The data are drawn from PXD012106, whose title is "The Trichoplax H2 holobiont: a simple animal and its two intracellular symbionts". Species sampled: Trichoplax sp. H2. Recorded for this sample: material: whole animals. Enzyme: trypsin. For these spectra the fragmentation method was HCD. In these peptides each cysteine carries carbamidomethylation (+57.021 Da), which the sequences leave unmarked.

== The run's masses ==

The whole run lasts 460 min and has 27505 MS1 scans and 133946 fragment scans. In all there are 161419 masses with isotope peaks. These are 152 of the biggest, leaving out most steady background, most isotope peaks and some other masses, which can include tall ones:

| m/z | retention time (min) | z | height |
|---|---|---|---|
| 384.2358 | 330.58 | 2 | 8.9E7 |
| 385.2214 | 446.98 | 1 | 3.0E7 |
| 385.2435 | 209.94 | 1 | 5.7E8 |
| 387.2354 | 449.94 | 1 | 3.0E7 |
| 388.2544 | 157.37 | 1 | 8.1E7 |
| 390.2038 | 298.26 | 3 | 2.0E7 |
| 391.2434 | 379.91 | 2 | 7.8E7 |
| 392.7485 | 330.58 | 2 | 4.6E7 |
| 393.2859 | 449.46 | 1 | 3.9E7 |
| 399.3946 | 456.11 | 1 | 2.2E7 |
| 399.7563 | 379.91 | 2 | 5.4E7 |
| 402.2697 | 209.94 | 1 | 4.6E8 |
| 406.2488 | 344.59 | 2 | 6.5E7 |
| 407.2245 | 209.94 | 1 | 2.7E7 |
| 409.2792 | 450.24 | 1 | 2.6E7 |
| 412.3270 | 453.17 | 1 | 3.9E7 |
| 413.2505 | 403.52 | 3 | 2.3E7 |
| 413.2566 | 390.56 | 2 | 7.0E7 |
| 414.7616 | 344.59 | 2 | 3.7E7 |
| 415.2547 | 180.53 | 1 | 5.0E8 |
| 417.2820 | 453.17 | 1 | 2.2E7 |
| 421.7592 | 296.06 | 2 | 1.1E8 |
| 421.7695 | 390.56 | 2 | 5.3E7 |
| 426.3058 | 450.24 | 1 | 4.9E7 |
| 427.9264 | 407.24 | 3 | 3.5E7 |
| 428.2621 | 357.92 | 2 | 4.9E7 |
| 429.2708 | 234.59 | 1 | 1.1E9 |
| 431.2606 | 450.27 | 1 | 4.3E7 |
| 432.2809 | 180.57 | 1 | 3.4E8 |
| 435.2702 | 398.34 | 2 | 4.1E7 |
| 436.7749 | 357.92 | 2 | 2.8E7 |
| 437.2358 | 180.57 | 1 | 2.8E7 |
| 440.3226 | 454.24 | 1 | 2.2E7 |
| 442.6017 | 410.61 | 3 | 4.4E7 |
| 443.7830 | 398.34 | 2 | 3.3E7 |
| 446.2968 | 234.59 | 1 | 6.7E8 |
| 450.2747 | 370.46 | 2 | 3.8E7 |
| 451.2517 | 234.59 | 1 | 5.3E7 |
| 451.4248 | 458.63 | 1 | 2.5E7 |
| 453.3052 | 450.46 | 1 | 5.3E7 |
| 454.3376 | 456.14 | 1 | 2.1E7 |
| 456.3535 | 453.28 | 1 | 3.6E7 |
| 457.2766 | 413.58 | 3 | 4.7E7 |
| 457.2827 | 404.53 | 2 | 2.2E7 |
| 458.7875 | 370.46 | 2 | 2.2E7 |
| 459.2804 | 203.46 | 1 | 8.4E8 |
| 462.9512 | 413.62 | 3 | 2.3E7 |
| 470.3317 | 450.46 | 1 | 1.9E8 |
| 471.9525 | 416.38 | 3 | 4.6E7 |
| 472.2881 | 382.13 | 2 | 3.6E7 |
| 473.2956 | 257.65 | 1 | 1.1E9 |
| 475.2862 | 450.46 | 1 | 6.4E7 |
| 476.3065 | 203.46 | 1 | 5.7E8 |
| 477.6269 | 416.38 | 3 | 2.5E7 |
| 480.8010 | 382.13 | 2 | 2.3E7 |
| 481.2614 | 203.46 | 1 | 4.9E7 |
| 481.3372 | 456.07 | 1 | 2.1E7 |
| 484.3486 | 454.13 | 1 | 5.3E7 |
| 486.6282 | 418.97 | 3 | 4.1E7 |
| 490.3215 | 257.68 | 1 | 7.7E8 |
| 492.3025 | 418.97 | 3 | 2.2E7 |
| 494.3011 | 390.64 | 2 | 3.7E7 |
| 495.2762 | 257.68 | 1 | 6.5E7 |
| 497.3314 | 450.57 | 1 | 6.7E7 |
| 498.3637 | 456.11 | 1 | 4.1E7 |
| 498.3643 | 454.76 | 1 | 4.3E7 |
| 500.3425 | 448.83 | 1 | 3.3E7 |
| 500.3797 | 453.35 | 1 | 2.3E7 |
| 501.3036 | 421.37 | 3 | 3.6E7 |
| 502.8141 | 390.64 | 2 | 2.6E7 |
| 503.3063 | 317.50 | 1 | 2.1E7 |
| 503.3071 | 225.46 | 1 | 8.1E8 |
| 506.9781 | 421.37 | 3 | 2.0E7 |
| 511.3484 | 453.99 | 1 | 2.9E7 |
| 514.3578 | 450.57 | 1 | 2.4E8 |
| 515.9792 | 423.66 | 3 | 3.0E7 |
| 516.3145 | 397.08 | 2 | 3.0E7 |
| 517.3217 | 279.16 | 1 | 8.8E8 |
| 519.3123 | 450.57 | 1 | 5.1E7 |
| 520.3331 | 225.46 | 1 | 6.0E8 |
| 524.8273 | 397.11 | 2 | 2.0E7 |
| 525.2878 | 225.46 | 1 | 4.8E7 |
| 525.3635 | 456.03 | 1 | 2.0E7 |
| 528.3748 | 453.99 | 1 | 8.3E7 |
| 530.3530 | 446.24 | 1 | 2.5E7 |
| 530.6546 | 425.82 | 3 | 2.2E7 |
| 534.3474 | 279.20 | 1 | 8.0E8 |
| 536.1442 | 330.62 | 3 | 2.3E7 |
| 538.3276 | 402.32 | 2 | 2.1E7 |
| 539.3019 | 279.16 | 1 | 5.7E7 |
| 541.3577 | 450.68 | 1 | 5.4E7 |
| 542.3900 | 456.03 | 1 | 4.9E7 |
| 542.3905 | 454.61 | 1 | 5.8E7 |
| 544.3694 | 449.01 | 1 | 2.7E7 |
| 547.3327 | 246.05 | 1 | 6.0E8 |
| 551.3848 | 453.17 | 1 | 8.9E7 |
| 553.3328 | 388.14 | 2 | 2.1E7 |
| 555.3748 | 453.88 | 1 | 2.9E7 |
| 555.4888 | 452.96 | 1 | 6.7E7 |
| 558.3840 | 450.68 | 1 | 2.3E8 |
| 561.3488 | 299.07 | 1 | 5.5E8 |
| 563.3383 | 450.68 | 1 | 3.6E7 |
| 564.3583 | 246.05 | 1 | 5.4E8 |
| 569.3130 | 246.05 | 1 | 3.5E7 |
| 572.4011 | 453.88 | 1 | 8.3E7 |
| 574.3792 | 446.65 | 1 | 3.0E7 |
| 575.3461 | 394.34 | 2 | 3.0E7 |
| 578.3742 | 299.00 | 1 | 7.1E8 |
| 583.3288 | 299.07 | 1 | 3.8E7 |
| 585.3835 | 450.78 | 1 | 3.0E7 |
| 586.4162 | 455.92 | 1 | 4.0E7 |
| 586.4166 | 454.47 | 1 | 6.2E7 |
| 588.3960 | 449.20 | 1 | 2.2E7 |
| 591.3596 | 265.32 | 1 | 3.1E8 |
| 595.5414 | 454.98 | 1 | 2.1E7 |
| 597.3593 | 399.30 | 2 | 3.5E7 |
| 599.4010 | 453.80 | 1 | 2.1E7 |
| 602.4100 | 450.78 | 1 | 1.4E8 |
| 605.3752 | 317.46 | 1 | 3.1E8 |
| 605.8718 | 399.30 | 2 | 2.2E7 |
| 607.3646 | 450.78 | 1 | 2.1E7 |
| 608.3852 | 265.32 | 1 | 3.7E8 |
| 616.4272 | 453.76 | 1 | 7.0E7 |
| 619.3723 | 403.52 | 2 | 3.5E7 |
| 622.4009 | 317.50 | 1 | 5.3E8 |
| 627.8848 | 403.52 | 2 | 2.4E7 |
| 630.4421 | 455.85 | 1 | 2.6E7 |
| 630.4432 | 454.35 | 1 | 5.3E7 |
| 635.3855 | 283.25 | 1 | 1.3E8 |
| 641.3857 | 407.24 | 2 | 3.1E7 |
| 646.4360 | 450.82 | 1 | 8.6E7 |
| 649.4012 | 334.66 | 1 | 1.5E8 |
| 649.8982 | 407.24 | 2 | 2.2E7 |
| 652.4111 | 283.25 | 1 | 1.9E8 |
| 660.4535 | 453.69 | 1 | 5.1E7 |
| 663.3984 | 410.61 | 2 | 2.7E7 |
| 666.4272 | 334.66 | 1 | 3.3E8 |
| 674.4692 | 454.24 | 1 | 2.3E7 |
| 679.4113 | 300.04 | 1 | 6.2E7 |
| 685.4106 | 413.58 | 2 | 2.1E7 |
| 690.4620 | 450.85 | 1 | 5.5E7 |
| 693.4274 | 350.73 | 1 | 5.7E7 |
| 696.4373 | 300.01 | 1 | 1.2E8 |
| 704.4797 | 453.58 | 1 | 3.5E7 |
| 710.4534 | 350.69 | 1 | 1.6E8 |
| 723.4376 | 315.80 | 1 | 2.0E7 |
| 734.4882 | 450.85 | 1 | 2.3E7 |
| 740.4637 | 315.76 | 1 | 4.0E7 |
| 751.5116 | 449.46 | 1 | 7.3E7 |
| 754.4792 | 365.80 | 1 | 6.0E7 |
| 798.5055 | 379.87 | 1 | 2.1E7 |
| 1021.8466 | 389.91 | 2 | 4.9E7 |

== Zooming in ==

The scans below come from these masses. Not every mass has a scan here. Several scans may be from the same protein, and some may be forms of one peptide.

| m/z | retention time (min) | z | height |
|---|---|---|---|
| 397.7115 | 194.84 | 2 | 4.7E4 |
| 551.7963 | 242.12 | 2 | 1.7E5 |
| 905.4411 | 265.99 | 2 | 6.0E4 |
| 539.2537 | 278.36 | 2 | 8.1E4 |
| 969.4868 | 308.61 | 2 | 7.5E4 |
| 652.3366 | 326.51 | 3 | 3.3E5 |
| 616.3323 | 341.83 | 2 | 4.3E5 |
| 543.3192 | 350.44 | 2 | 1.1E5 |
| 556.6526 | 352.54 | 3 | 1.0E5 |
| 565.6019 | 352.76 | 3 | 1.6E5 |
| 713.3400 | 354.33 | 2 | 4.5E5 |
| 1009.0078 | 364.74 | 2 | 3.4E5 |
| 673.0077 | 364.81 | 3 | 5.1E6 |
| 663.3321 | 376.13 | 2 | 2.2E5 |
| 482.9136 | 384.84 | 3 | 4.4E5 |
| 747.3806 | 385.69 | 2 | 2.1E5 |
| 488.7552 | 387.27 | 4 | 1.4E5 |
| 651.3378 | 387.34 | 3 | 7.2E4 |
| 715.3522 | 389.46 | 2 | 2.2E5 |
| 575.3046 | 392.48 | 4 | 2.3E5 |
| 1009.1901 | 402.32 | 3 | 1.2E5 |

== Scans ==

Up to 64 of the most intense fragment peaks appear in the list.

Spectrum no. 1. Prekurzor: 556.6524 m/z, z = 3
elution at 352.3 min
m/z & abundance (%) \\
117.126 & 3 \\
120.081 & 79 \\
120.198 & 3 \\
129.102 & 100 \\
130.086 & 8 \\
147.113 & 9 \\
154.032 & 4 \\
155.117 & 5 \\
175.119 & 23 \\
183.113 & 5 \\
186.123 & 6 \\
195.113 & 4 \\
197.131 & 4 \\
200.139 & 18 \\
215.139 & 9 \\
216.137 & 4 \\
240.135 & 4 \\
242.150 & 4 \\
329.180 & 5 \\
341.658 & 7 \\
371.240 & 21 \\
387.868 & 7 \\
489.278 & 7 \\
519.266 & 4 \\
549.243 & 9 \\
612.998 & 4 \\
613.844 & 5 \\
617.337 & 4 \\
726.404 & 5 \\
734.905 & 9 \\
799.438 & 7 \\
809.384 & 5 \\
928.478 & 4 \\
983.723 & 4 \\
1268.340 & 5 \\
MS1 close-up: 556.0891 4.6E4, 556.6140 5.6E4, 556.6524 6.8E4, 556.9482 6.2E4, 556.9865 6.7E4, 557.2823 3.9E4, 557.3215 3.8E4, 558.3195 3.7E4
Ranking:
* AKEILGKESNVQPVR - 99%
Peaks accounted for:
175.119 y1
183.113 b2-NH3
186.123 y3^2+
200.139 b2
329.180 b3
371.240 y3
613.844 y11^2+
734.905 y13^2+
799.438 y7
928.478 y8

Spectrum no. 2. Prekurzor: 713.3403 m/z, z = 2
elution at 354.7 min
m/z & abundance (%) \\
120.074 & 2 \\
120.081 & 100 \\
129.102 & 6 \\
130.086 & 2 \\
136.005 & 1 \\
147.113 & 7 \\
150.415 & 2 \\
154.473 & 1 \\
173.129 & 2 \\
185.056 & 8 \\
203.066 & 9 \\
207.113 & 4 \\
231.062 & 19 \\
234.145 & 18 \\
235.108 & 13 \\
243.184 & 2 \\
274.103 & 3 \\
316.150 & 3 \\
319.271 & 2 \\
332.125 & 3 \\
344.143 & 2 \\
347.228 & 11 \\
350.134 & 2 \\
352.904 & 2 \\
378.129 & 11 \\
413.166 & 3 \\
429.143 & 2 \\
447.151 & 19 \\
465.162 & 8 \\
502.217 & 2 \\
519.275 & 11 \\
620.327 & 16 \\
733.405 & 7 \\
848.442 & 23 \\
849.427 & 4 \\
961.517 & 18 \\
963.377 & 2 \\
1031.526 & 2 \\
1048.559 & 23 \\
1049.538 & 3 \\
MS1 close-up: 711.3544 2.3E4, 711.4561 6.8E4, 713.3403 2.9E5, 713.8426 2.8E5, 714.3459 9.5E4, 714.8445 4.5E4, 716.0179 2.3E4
Ranking:
* DDFSLDLTGDISK - 99%
Peaks accounted for:
120.081 imm(F)
129.102 y1-H2O
130.086 y1-NH3
147.113 y1
203.066 a2
207.113 internal FS-CO
231.062 b2
234.145 y2
235.108 internal FS
274.103 internal TGD
316.150 internal SLD
347.228 y3
350.134 a3
378.129 b3
447.151 b4-H2O
465.162 b4
519.275 y5
620.327 y6
733.405 y7
848.442 y8
961.517 y9
1031.526 y10-NH3
1048.559 y10

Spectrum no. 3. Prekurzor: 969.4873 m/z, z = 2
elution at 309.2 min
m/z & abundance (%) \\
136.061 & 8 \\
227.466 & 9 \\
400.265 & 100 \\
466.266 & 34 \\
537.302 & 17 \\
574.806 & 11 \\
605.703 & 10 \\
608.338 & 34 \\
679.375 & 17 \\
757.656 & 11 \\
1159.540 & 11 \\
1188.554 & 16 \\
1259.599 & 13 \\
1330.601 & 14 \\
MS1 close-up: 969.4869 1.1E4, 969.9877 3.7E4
Ranking:
* [-17.0265]-QALLGAAAAGGNVGDSSDPRK - 90%
Peaks accounted for:
400.265 y3
466.266 b5
537.302 b6
608.338 b7
679.375 b8
1188.554 y12
1259.599 y13

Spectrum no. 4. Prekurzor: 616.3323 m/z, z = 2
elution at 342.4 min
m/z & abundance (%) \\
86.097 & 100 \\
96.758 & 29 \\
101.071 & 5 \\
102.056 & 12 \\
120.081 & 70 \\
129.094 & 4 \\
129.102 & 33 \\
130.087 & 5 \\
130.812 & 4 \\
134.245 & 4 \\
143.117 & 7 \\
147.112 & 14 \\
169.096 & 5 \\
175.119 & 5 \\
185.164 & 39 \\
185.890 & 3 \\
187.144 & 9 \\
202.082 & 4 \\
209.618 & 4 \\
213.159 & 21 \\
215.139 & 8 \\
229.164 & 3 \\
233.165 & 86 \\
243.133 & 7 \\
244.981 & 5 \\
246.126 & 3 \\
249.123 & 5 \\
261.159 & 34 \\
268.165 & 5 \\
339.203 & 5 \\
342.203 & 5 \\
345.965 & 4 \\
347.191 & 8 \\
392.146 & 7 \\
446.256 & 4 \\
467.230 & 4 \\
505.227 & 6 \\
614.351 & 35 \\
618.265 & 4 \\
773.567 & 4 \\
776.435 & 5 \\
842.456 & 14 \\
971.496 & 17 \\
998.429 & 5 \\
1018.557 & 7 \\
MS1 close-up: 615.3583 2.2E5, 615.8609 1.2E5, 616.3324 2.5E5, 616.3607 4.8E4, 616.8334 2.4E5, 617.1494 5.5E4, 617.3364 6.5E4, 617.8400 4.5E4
Ranking: no peptide assigned

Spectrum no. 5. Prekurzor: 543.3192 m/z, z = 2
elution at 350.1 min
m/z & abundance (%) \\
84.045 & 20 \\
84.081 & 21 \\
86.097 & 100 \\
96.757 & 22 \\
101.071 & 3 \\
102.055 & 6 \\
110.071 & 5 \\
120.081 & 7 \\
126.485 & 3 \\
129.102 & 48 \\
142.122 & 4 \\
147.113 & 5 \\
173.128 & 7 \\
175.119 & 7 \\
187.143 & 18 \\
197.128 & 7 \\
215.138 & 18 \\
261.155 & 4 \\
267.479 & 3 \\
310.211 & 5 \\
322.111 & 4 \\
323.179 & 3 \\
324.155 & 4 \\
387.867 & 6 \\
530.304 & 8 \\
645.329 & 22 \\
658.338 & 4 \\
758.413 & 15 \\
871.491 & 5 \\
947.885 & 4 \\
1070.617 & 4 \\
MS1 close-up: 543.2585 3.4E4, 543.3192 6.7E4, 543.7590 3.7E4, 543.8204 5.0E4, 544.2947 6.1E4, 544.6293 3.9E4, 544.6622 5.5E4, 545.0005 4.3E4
Ranking:
* LTILDVAANR - 99%
Peaks accounted for:
86.097 imm(L/I)
175.119 y1
187.143 a2
197.128 b2-H2O
215.138 b2
310.211 b3-H2O
530.304 y5
645.329 y6
758.413 y7
871.491 y8

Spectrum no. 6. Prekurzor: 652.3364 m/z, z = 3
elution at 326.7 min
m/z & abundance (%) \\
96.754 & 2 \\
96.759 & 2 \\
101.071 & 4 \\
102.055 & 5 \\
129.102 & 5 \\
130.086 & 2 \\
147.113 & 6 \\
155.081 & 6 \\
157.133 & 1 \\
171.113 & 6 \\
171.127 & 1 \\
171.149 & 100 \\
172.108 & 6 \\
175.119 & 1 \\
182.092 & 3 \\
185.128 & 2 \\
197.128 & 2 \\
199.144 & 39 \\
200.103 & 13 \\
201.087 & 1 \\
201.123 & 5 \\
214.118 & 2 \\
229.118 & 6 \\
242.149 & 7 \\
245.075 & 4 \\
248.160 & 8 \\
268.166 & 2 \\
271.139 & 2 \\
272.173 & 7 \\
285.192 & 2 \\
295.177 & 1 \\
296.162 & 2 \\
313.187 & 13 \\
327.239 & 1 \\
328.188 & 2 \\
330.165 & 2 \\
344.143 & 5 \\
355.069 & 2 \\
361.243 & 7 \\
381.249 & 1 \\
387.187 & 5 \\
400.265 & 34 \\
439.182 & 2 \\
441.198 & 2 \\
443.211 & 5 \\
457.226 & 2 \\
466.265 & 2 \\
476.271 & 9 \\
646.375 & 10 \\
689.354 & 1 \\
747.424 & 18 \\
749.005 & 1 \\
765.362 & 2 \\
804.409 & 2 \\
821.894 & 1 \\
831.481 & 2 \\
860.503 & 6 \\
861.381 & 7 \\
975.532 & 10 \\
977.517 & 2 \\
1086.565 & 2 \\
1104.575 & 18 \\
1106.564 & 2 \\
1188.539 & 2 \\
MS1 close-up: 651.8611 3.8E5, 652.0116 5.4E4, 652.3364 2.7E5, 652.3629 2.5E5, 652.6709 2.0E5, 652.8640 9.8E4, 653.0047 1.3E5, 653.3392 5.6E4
Ranking:
* QALLGAAAAGGNVGDSSDPRK - 90%
Peaks accounted for:
101.071 a1
129.102 y1-H2O
130.086 y1-NH3
147.113 y1
172.108 a2
182.092 b2-H2O
200.103 b2
214.118 internal AAA
242.149 internal LGA
271.139 internal GNV
285.192 a3
295.177 b3-H2O
296.162 b3-NH3
313.187 b3
400.265 y3
466.265 b5-NH3
689.354 y6
765.362 y17^2+
977.517 b12-H2O
1188.539 y12
Another precursor seems to contribute: VVEDLTGIDITK (2+, m/z 651.86): b2 199.144, y2 248.160, b3 328.188, y3 361.243, b4 443.211, y4 476.271, y6 646.375, y7 747.424, y8 860.503, y9 975.532, y10 1104.575

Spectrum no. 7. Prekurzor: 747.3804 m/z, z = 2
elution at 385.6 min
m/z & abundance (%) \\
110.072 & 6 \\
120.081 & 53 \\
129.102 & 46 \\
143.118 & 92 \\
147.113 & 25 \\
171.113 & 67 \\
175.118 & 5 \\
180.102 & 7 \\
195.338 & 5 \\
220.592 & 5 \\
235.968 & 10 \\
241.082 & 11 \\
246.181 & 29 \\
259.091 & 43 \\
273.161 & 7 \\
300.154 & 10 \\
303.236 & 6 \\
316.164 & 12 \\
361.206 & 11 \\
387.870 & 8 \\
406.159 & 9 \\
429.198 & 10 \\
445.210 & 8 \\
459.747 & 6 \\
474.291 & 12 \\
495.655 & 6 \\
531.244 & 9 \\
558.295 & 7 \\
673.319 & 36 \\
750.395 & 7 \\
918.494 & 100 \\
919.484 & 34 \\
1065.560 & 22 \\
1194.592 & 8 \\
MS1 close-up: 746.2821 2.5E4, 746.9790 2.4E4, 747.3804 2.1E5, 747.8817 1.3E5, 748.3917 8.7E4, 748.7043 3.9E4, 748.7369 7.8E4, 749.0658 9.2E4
Ranking:
* GIEEFPAFEIDVK - 99%
Peaks accounted for:
120.081 imm(F)
129.102 y1-H2O
143.118 a2
147.113 y1
171.113 b2
241.082 internal EE-H2O
246.181 y2
259.091 internal EE
300.154 b3
316.164 internal FPA
361.206 y3
406.159 internal EEF
429.198 b4
445.210 internal EFPA
459.747 y8^2+
474.291 y4
558.295 internal PAFEI
673.319 b6
750.395 y6
918.494 y8
1065.560 y9
1194.592 y10

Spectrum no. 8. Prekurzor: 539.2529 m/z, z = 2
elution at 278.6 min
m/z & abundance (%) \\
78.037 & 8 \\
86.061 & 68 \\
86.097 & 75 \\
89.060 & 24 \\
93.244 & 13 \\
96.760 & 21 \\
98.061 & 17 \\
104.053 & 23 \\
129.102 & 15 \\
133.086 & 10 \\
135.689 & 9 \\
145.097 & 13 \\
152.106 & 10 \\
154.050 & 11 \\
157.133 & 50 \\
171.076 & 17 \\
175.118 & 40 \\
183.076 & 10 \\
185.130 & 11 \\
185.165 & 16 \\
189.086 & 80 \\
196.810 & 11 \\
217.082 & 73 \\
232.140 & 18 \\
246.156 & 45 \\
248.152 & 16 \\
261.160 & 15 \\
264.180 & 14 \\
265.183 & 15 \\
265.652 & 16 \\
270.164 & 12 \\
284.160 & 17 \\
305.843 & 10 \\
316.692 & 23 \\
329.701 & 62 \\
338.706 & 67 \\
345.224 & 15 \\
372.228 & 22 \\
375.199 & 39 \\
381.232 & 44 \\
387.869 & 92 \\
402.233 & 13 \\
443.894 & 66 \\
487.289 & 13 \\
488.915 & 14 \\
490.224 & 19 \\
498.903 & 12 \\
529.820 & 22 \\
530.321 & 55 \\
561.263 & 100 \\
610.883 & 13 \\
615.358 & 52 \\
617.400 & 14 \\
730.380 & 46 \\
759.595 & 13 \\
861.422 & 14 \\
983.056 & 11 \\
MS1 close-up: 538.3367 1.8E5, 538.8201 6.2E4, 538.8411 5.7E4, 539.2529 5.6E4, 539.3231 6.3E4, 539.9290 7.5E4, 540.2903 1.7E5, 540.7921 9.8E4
Ranking:
* SEMDGNVLGR - 99%
Peaks accounted for:
86.097 imm(L/I)
104.053 imm(M)
175.118 y1
189.086 a2
217.082 b2
232.140 y2
345.224 y3
615.358 y6
730.380 y7
861.422 y8

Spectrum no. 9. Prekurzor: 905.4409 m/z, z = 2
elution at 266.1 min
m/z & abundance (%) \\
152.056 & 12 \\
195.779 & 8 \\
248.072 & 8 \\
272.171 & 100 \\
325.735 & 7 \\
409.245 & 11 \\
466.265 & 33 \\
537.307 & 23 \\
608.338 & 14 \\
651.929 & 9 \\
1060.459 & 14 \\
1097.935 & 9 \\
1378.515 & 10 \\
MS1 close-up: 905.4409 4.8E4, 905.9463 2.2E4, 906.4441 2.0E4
Compared with scan 3, this peptide measures about 128.09 Da lighter. Shared peaks include scan 3's b5, b6 and b7. Shifted by that mass: that scan's y3 to 272.171 (y2 here), y12 to 1060.459 (y11 here).
Ranking:
* [-17.0265]-QALLGAAAAGGNVGDSSDPR - 90%
Peaks accounted for:
272.171 y2
409.245 b4
466.265 b5
537.307 b6
608.338 b7
1060.459 y11

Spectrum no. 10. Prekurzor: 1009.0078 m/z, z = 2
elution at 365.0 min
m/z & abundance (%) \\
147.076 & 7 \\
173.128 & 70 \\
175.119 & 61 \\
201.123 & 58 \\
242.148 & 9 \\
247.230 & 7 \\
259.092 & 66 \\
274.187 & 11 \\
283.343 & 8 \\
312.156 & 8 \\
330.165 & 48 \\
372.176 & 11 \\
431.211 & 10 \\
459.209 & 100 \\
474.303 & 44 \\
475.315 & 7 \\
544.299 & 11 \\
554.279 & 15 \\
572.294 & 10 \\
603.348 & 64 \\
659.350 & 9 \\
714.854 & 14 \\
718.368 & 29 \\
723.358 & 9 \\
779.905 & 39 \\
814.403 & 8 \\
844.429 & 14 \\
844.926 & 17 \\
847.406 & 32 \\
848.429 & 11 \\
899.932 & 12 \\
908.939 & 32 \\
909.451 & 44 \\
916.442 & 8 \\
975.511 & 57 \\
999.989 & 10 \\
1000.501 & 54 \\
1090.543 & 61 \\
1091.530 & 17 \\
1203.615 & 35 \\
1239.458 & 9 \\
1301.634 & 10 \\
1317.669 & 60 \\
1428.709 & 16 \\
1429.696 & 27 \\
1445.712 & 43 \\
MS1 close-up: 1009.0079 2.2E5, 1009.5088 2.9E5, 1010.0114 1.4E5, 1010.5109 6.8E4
Ranking:
* SIEEIQNLDKEDESLVR - 99%
Peaks accounted for:
173.128 a2
175.119 y1
201.123 b2
242.148 internal IQ
259.092 internal EE
274.187 y2
312.156 b3-H2O
330.165 b3
372.176 internal IEE
431.211 a4
459.209 b4
474.303 y4
544.299 a5
554.279 b5-H2O
572.294 b5
603.348 y5
714.854 y12-NH3^2+
718.368 y6
723.358 y12^2+
779.905 y13^2+
814.403 b7
844.429 y14^2+
844.926 y14^2+ isotope
847.406 y7
899.932 y15-H2O^2+
908.939 y15^2+
909.451 b8-H2O
975.511 y8
999.989 prec-H2O^2+
1000.501 prec-NH3^2+
1090.543 y9
1203.615 y10
1317.669 y11
1428.709 y12-NH3
1445.712 y12

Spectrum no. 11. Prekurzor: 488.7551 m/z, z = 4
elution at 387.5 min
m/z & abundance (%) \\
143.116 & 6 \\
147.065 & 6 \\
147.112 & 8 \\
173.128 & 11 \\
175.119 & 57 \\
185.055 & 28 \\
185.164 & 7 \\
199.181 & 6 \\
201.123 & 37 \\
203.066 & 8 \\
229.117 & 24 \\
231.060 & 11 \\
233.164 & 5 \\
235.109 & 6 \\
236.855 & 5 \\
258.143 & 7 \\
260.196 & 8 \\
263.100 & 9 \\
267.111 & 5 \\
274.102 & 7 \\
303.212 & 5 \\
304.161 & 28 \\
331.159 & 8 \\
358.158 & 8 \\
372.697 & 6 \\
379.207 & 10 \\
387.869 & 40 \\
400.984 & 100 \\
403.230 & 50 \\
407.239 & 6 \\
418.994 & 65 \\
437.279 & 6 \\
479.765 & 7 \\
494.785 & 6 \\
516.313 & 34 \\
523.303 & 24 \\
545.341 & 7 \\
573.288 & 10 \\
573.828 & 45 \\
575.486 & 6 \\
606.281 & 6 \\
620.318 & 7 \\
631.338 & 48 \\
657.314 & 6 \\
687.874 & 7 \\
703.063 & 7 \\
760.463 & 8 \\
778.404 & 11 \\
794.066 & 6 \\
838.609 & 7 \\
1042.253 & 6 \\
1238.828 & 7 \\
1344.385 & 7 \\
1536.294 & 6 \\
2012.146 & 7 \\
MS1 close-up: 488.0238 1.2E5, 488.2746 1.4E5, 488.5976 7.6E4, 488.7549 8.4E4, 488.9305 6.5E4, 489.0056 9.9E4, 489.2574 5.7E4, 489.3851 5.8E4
Ranking:
* DDFSLDLTGDISKLKER - 99%
Peaks accounted for:
175.119 y1
203.066 a2
231.060 b2
274.102 internal TGD
304.161 y2
437.279 y7^2+
523.303 y9^2+
545.341 y4
573.828 y10^2+
687.874 y12^2+
760.463 y6

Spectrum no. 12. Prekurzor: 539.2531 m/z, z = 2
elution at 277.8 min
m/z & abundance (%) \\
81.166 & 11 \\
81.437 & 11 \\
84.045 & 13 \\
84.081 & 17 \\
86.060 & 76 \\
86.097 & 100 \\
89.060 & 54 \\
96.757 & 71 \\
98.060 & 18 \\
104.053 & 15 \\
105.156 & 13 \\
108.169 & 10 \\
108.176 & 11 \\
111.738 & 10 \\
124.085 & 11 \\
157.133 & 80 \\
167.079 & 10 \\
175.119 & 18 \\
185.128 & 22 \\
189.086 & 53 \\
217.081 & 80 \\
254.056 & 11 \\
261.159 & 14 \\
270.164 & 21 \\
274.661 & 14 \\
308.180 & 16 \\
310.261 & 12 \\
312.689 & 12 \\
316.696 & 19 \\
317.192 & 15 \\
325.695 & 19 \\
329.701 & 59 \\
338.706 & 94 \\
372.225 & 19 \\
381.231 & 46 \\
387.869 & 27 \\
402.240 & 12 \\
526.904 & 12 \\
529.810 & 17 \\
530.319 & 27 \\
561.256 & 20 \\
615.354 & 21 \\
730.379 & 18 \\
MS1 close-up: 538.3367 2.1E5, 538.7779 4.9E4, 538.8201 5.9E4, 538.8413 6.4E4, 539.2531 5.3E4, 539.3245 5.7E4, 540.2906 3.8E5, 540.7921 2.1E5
The same precursor as scan 8. The peaks in common include that scan's b2, y1, y6 and y7.
Ranking:
* SEMDGNVLGR - 90%
Peaks accounted for:
84.045 imm(E-H2O)
86.097 imm(L/I)
104.053 imm(M)
175.119 y1
189.086 a2
217.081 b2
308.180 y6^2+
615.354 y6
730.379 y7

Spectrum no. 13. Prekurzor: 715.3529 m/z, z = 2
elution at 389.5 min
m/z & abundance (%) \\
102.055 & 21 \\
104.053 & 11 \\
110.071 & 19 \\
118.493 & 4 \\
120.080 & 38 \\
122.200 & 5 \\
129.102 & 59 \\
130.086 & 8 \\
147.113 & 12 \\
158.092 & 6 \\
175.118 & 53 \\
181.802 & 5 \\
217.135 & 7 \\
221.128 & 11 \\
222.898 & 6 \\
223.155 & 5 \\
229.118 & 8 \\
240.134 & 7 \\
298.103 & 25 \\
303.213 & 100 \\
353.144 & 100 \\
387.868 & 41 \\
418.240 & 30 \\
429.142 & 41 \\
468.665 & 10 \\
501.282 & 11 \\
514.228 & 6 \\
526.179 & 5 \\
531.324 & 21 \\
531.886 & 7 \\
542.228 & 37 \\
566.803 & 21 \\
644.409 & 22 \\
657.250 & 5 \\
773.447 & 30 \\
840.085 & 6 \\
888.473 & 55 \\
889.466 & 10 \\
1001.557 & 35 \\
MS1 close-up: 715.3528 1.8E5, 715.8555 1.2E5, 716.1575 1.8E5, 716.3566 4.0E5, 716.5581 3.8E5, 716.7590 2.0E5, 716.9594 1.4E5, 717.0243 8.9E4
Ranking:
* [-17.0265]-QADMLDELLDKR - 99%
Peaks accounted for:
102.055 imm(E)
104.053 imm(M)
158.092 y1-NH3
175.118 y1
229.118 internal LD
298.103 b3
303.213 y2
418.240 y3
429.142 b4
501.282 y8^2+
514.228 a5
531.324 y4
542.228 b5
566.803 y9^2+
644.409 y5
657.250 b6
773.447 y6
888.473 y7
1001.557 y8

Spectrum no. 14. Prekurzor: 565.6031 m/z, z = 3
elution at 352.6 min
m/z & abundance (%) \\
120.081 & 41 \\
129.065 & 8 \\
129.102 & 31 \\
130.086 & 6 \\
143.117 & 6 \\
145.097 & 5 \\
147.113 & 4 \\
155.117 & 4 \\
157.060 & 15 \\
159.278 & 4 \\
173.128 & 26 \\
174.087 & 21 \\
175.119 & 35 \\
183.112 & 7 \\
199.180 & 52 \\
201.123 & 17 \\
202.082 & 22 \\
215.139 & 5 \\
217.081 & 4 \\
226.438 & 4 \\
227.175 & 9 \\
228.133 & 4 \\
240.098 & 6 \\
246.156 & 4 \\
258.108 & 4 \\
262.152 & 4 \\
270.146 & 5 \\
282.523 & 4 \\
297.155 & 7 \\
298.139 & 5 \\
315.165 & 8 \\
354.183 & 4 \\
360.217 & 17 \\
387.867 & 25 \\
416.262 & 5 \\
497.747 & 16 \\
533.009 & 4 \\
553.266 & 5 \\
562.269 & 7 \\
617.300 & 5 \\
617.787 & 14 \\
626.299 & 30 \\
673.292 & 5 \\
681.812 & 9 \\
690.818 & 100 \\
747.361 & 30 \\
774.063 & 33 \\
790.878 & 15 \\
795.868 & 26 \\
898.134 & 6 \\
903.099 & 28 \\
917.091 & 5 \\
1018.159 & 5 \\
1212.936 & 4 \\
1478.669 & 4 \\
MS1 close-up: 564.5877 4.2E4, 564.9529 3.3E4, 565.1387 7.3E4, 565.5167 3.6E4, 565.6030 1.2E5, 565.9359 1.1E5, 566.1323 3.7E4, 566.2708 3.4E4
Ranking:
* NSIEQECDRFGALR - 99%
Peaks accounted for:
120.081 imm(F)
129.065 internal GA
173.128 internal SI-CO
174.087 a2
175.119 y1
183.112 internal SI-H2O
201.123 internal SI
202.082 b2
240.098 internal EQ-H2O
258.108 internal EQ
297.155 b3-H2O
298.139 b3-NH3
315.165 b3
360.217 y6^2+
416.262 y4
497.747 y8^2+
553.266 y9-H2O^2+
562.269 y9^2+
617.787 y10-NH3^2+
626.299 y10^2+
681.812 y11-H2O^2+
690.818 y11^2+
747.361 y12^2+
790.878 y13^2+

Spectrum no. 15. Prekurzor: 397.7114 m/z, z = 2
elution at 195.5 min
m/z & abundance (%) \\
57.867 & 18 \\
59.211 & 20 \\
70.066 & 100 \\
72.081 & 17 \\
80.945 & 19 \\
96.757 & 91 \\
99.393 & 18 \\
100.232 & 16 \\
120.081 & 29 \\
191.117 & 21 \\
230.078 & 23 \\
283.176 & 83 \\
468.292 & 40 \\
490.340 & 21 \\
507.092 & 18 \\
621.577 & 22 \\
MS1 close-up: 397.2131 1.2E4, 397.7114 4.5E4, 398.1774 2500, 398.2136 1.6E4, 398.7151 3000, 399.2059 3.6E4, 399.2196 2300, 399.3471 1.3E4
Ranking:
* DNPPVPR - 90%
Peaks accounted for:
70.066 imm(P)
72.081 imm(V)
230.078 b2
283.176 y5^2+
468.292 y4

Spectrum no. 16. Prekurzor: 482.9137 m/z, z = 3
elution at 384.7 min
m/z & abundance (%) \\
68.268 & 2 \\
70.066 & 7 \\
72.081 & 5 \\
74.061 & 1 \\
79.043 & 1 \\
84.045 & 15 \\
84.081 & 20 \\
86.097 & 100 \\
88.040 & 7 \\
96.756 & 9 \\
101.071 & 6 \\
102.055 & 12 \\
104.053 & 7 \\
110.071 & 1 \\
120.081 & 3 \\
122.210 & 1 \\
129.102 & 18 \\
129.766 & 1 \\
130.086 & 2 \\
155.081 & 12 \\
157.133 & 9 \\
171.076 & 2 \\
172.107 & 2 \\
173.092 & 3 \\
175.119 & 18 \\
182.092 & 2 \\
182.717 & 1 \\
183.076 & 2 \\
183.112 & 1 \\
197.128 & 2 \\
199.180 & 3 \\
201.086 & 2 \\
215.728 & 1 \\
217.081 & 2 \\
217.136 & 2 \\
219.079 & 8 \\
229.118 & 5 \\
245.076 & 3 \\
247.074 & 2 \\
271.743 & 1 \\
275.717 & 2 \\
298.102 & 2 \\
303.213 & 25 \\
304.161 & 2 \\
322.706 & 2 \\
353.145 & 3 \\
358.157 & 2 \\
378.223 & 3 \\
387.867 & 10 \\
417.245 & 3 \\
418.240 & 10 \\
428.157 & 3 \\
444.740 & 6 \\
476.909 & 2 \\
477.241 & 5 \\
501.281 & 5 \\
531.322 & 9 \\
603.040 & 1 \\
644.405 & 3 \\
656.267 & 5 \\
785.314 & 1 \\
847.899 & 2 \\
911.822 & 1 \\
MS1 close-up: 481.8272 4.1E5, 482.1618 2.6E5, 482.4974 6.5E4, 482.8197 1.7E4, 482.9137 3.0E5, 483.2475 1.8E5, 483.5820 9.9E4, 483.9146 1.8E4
Compared with scan 13, the neutral mass is about 17.03 Da heavier. Shared peaks include scan 13's y1, y2, y3, y4, y5 and y8^2+.
Ranking:
* QADMLDELLDKR - 99%
Peaks accounted for:
84.045 imm(E-H2O)
84.081 imm(K-NH3)
86.097 imm(L/I)
88.040 imm(D)
101.071 a1
102.055 imm(E)
104.053 imm(M)
172.107 a2
175.119 y1
182.092 b2-H2O
183.076 b2-NH3
217.081 internal DE-CO
219.079 internal DM-CO
229.118 internal LD
245.076 internal DE
247.074 internal DM
298.102 b3-NH3
303.213 y2
322.706 y5^2+
358.157 internal LDE
378.223 y6-H2O^2+
418.240 y3
428.157 b4-H2O
444.740 y7^2+
476.909 prec-H2O^3+
477.241 prec-NH3^3+
501.281 y8^2+
531.322 y4
644.405 y5
656.267 b6-H2O
785.314 b7-H2O

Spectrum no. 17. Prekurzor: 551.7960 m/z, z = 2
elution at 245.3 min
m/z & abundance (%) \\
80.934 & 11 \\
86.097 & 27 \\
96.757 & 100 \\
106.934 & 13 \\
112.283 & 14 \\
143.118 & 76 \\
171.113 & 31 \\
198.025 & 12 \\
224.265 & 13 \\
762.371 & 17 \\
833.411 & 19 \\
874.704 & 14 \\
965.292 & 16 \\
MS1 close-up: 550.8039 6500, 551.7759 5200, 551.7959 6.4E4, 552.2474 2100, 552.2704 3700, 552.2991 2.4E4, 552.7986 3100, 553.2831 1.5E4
Ranking:
* AVVASGSELGGR - 90%
Peaks accounted for:
86.097 imm(L/I)
143.118 a2
171.113 b2
762.371 y8
833.411 y9

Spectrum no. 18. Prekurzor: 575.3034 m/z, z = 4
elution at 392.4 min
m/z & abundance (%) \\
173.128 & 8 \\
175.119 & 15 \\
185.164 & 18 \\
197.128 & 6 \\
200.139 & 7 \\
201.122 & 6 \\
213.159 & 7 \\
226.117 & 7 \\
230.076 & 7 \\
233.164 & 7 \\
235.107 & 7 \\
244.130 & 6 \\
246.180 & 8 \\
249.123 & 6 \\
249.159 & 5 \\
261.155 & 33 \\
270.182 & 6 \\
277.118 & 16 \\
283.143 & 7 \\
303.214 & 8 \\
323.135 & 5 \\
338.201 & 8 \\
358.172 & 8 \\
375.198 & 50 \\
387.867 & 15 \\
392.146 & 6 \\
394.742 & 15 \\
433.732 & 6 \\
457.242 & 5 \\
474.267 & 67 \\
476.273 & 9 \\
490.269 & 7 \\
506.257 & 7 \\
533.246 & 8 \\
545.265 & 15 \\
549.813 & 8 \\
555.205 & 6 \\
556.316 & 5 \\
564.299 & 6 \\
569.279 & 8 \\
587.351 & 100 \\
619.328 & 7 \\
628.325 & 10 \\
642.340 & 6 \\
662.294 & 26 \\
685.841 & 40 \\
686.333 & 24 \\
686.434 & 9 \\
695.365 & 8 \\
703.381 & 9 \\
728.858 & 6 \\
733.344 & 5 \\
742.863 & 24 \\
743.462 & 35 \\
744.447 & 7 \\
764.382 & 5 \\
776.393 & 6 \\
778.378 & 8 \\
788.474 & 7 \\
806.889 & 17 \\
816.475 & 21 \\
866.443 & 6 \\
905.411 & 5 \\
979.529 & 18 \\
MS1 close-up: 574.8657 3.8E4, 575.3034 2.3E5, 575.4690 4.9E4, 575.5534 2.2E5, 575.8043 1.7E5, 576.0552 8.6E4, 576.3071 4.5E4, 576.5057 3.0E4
Ranking:
* RKDGVFIYFEDNAGVIVNNK - 99%
Peaks accounted for:
185.164 internal VI-CO
213.159 internal VI
230.076 internal DN
244.130 y2-NH3
249.123 internal FE-CO
261.155 y2
270.182 internal GVI
277.118 internal FE
358.172 y3-NH3
375.198 y3
392.146 internal FED
457.242 y4-NH3
474.267 y4
490.269 b8^2+
555.205 internal YFED
556.316 b5
587.351 y5
619.328 b10-H2O^2+
628.325 b10^2+
685.841 b11^2+
703.381 b6
733.344 y13-NH3^2+
742.863 b12^2+
778.378 b13^2+
788.474 a7
806.889 b14^2+
816.475 b7
979.529 b8

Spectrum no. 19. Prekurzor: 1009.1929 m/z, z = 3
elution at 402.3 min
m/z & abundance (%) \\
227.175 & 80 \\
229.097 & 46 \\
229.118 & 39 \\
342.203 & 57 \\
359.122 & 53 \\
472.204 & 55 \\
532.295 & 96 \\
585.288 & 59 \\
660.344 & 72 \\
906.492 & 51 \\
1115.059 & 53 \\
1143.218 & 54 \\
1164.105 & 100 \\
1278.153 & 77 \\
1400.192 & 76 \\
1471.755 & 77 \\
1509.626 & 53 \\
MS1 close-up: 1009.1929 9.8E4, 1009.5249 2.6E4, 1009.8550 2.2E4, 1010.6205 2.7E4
Ranking:
* IIDEGGLVNDSIVVELINENLDQPKCK picked at isotope +1 - 55%
* IIDEGGLVN[+0.9840]DSIVVELINENLDQPKCK - 25%
Peaks accounted for, assuming the first:
227.175 b2
229.118 internal ID
342.203 b3
359.122 internal DEGG
472.204 internal ENLD
532.295 y4
585.288 b6
660.344 y5
1164.105 y20^2+
1471.755 y12

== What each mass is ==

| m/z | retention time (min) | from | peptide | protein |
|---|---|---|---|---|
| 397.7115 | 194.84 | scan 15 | DNPPVPR | RNA-binding protein 15B (B3RWL0) |
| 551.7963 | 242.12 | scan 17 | AVVASGSELGGR | Adenylate kinase (B3SA53) |
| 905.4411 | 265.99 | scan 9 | [-17.0265]-QALLGAAAAGGNVGDSSDPR | Rho GDP-dissociation inhibitor 3 (B3RMN3) |
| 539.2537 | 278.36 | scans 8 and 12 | SEMDGNVLGR | RNA-binding protein 15B (B3RWL0) |
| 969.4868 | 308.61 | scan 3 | [-17.0265]-QALLGAAAAGGNVGDSSDPRK | Rho GDP-dissociation inhibitor 3 (B3RMN3) |
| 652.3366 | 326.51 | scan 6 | QALLGAAAAGGNVGDSSDPRK | Rho GDP-dissociation inhibitor 3 (B3RMN3) |
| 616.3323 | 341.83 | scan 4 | unknown | - |
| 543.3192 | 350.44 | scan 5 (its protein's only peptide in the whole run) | LTILDVAANR | Protein phosphatase 1 regulatory subunit 7 (B3S044) (rests on one peptide) |
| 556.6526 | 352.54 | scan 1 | AKEILGKESNVQPVR | Serine/threonine-protein phosphatase (B3S653) |
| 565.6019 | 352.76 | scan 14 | NSIEQECDRFGALR | RNA-binding protein 15B (B3RWL0) |
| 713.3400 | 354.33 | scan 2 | DDFSLDLTGDISK | Rho GDP-dissociation inhibitor 3 (B3RMN3) |
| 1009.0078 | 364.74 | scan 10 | SIEEIQNLDKEDESLVR | Rho GDP-dissociation inhibitor 3 (B3RMN3) |
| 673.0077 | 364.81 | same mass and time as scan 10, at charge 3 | SIEEIQNLDKEDESLVR | Rho GDP-dissociation inhibitor 3 (B3RMN3) |
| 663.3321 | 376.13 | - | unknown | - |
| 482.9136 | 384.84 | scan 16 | QADMLDELLDKR | Adenylate kinase (B3SA53) |
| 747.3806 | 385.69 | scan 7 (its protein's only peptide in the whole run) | GIEEFPAFEIDVK | Sugar phosphate transporter domain-containing protein (B3RIC0) (rests on one peptide) |
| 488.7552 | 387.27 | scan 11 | DDFSLDLTGDISKLKER | Rho GDP-dissociation inhibitor 3 (B3RMN3) |
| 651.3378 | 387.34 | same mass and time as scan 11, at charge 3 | DDFSLDLTGDISKLKER | Rho GDP-dissociation inhibitor 3 (B3RMN3) |
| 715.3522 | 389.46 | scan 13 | [-17.0265]-QADMLDELLDKR | Adenylate kinase (B3SA53) |
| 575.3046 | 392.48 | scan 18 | RKDGVFIYFEDNAGVIVNNK | Large ribosomal subunit protein uL14 (B3RPL6) |
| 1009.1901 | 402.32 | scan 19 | IIDEGGLVNDSIVVELINENLDQPKCK picked at isotope +1 (uncertain) | Adenylate kinase (B3SA53), if the peptide is right |

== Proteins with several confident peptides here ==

- Scans 2, 3, 6, 9, 10 and 11: 5 peptides of Rho GDP-dissociation inhibitor 3 (TRIADDRAFT_63598, B3RMN3, Trichoplax adhaerens). These scans cover residues 24-40, 43-63 and 77-93 of its 196 residues.
- Scans 8, 12, 14 and 15: 3 peptides of RNA-binding protein 15B (TRIADDRAFT_56787, B3RWL0, Trichoplax adhaerens). These scans cover residues 314-323, 351-364 and 476-482 of its 785 residues.
- Scans 13, 16 and 17: 2 peptides of Adenylate kinase (TRIADDRAFT_50996, B3SA53, Trichoplax adhaerens). These scans cover residues 56-67 and 111-122 of its 243 residues. Scan 19 may belong here too.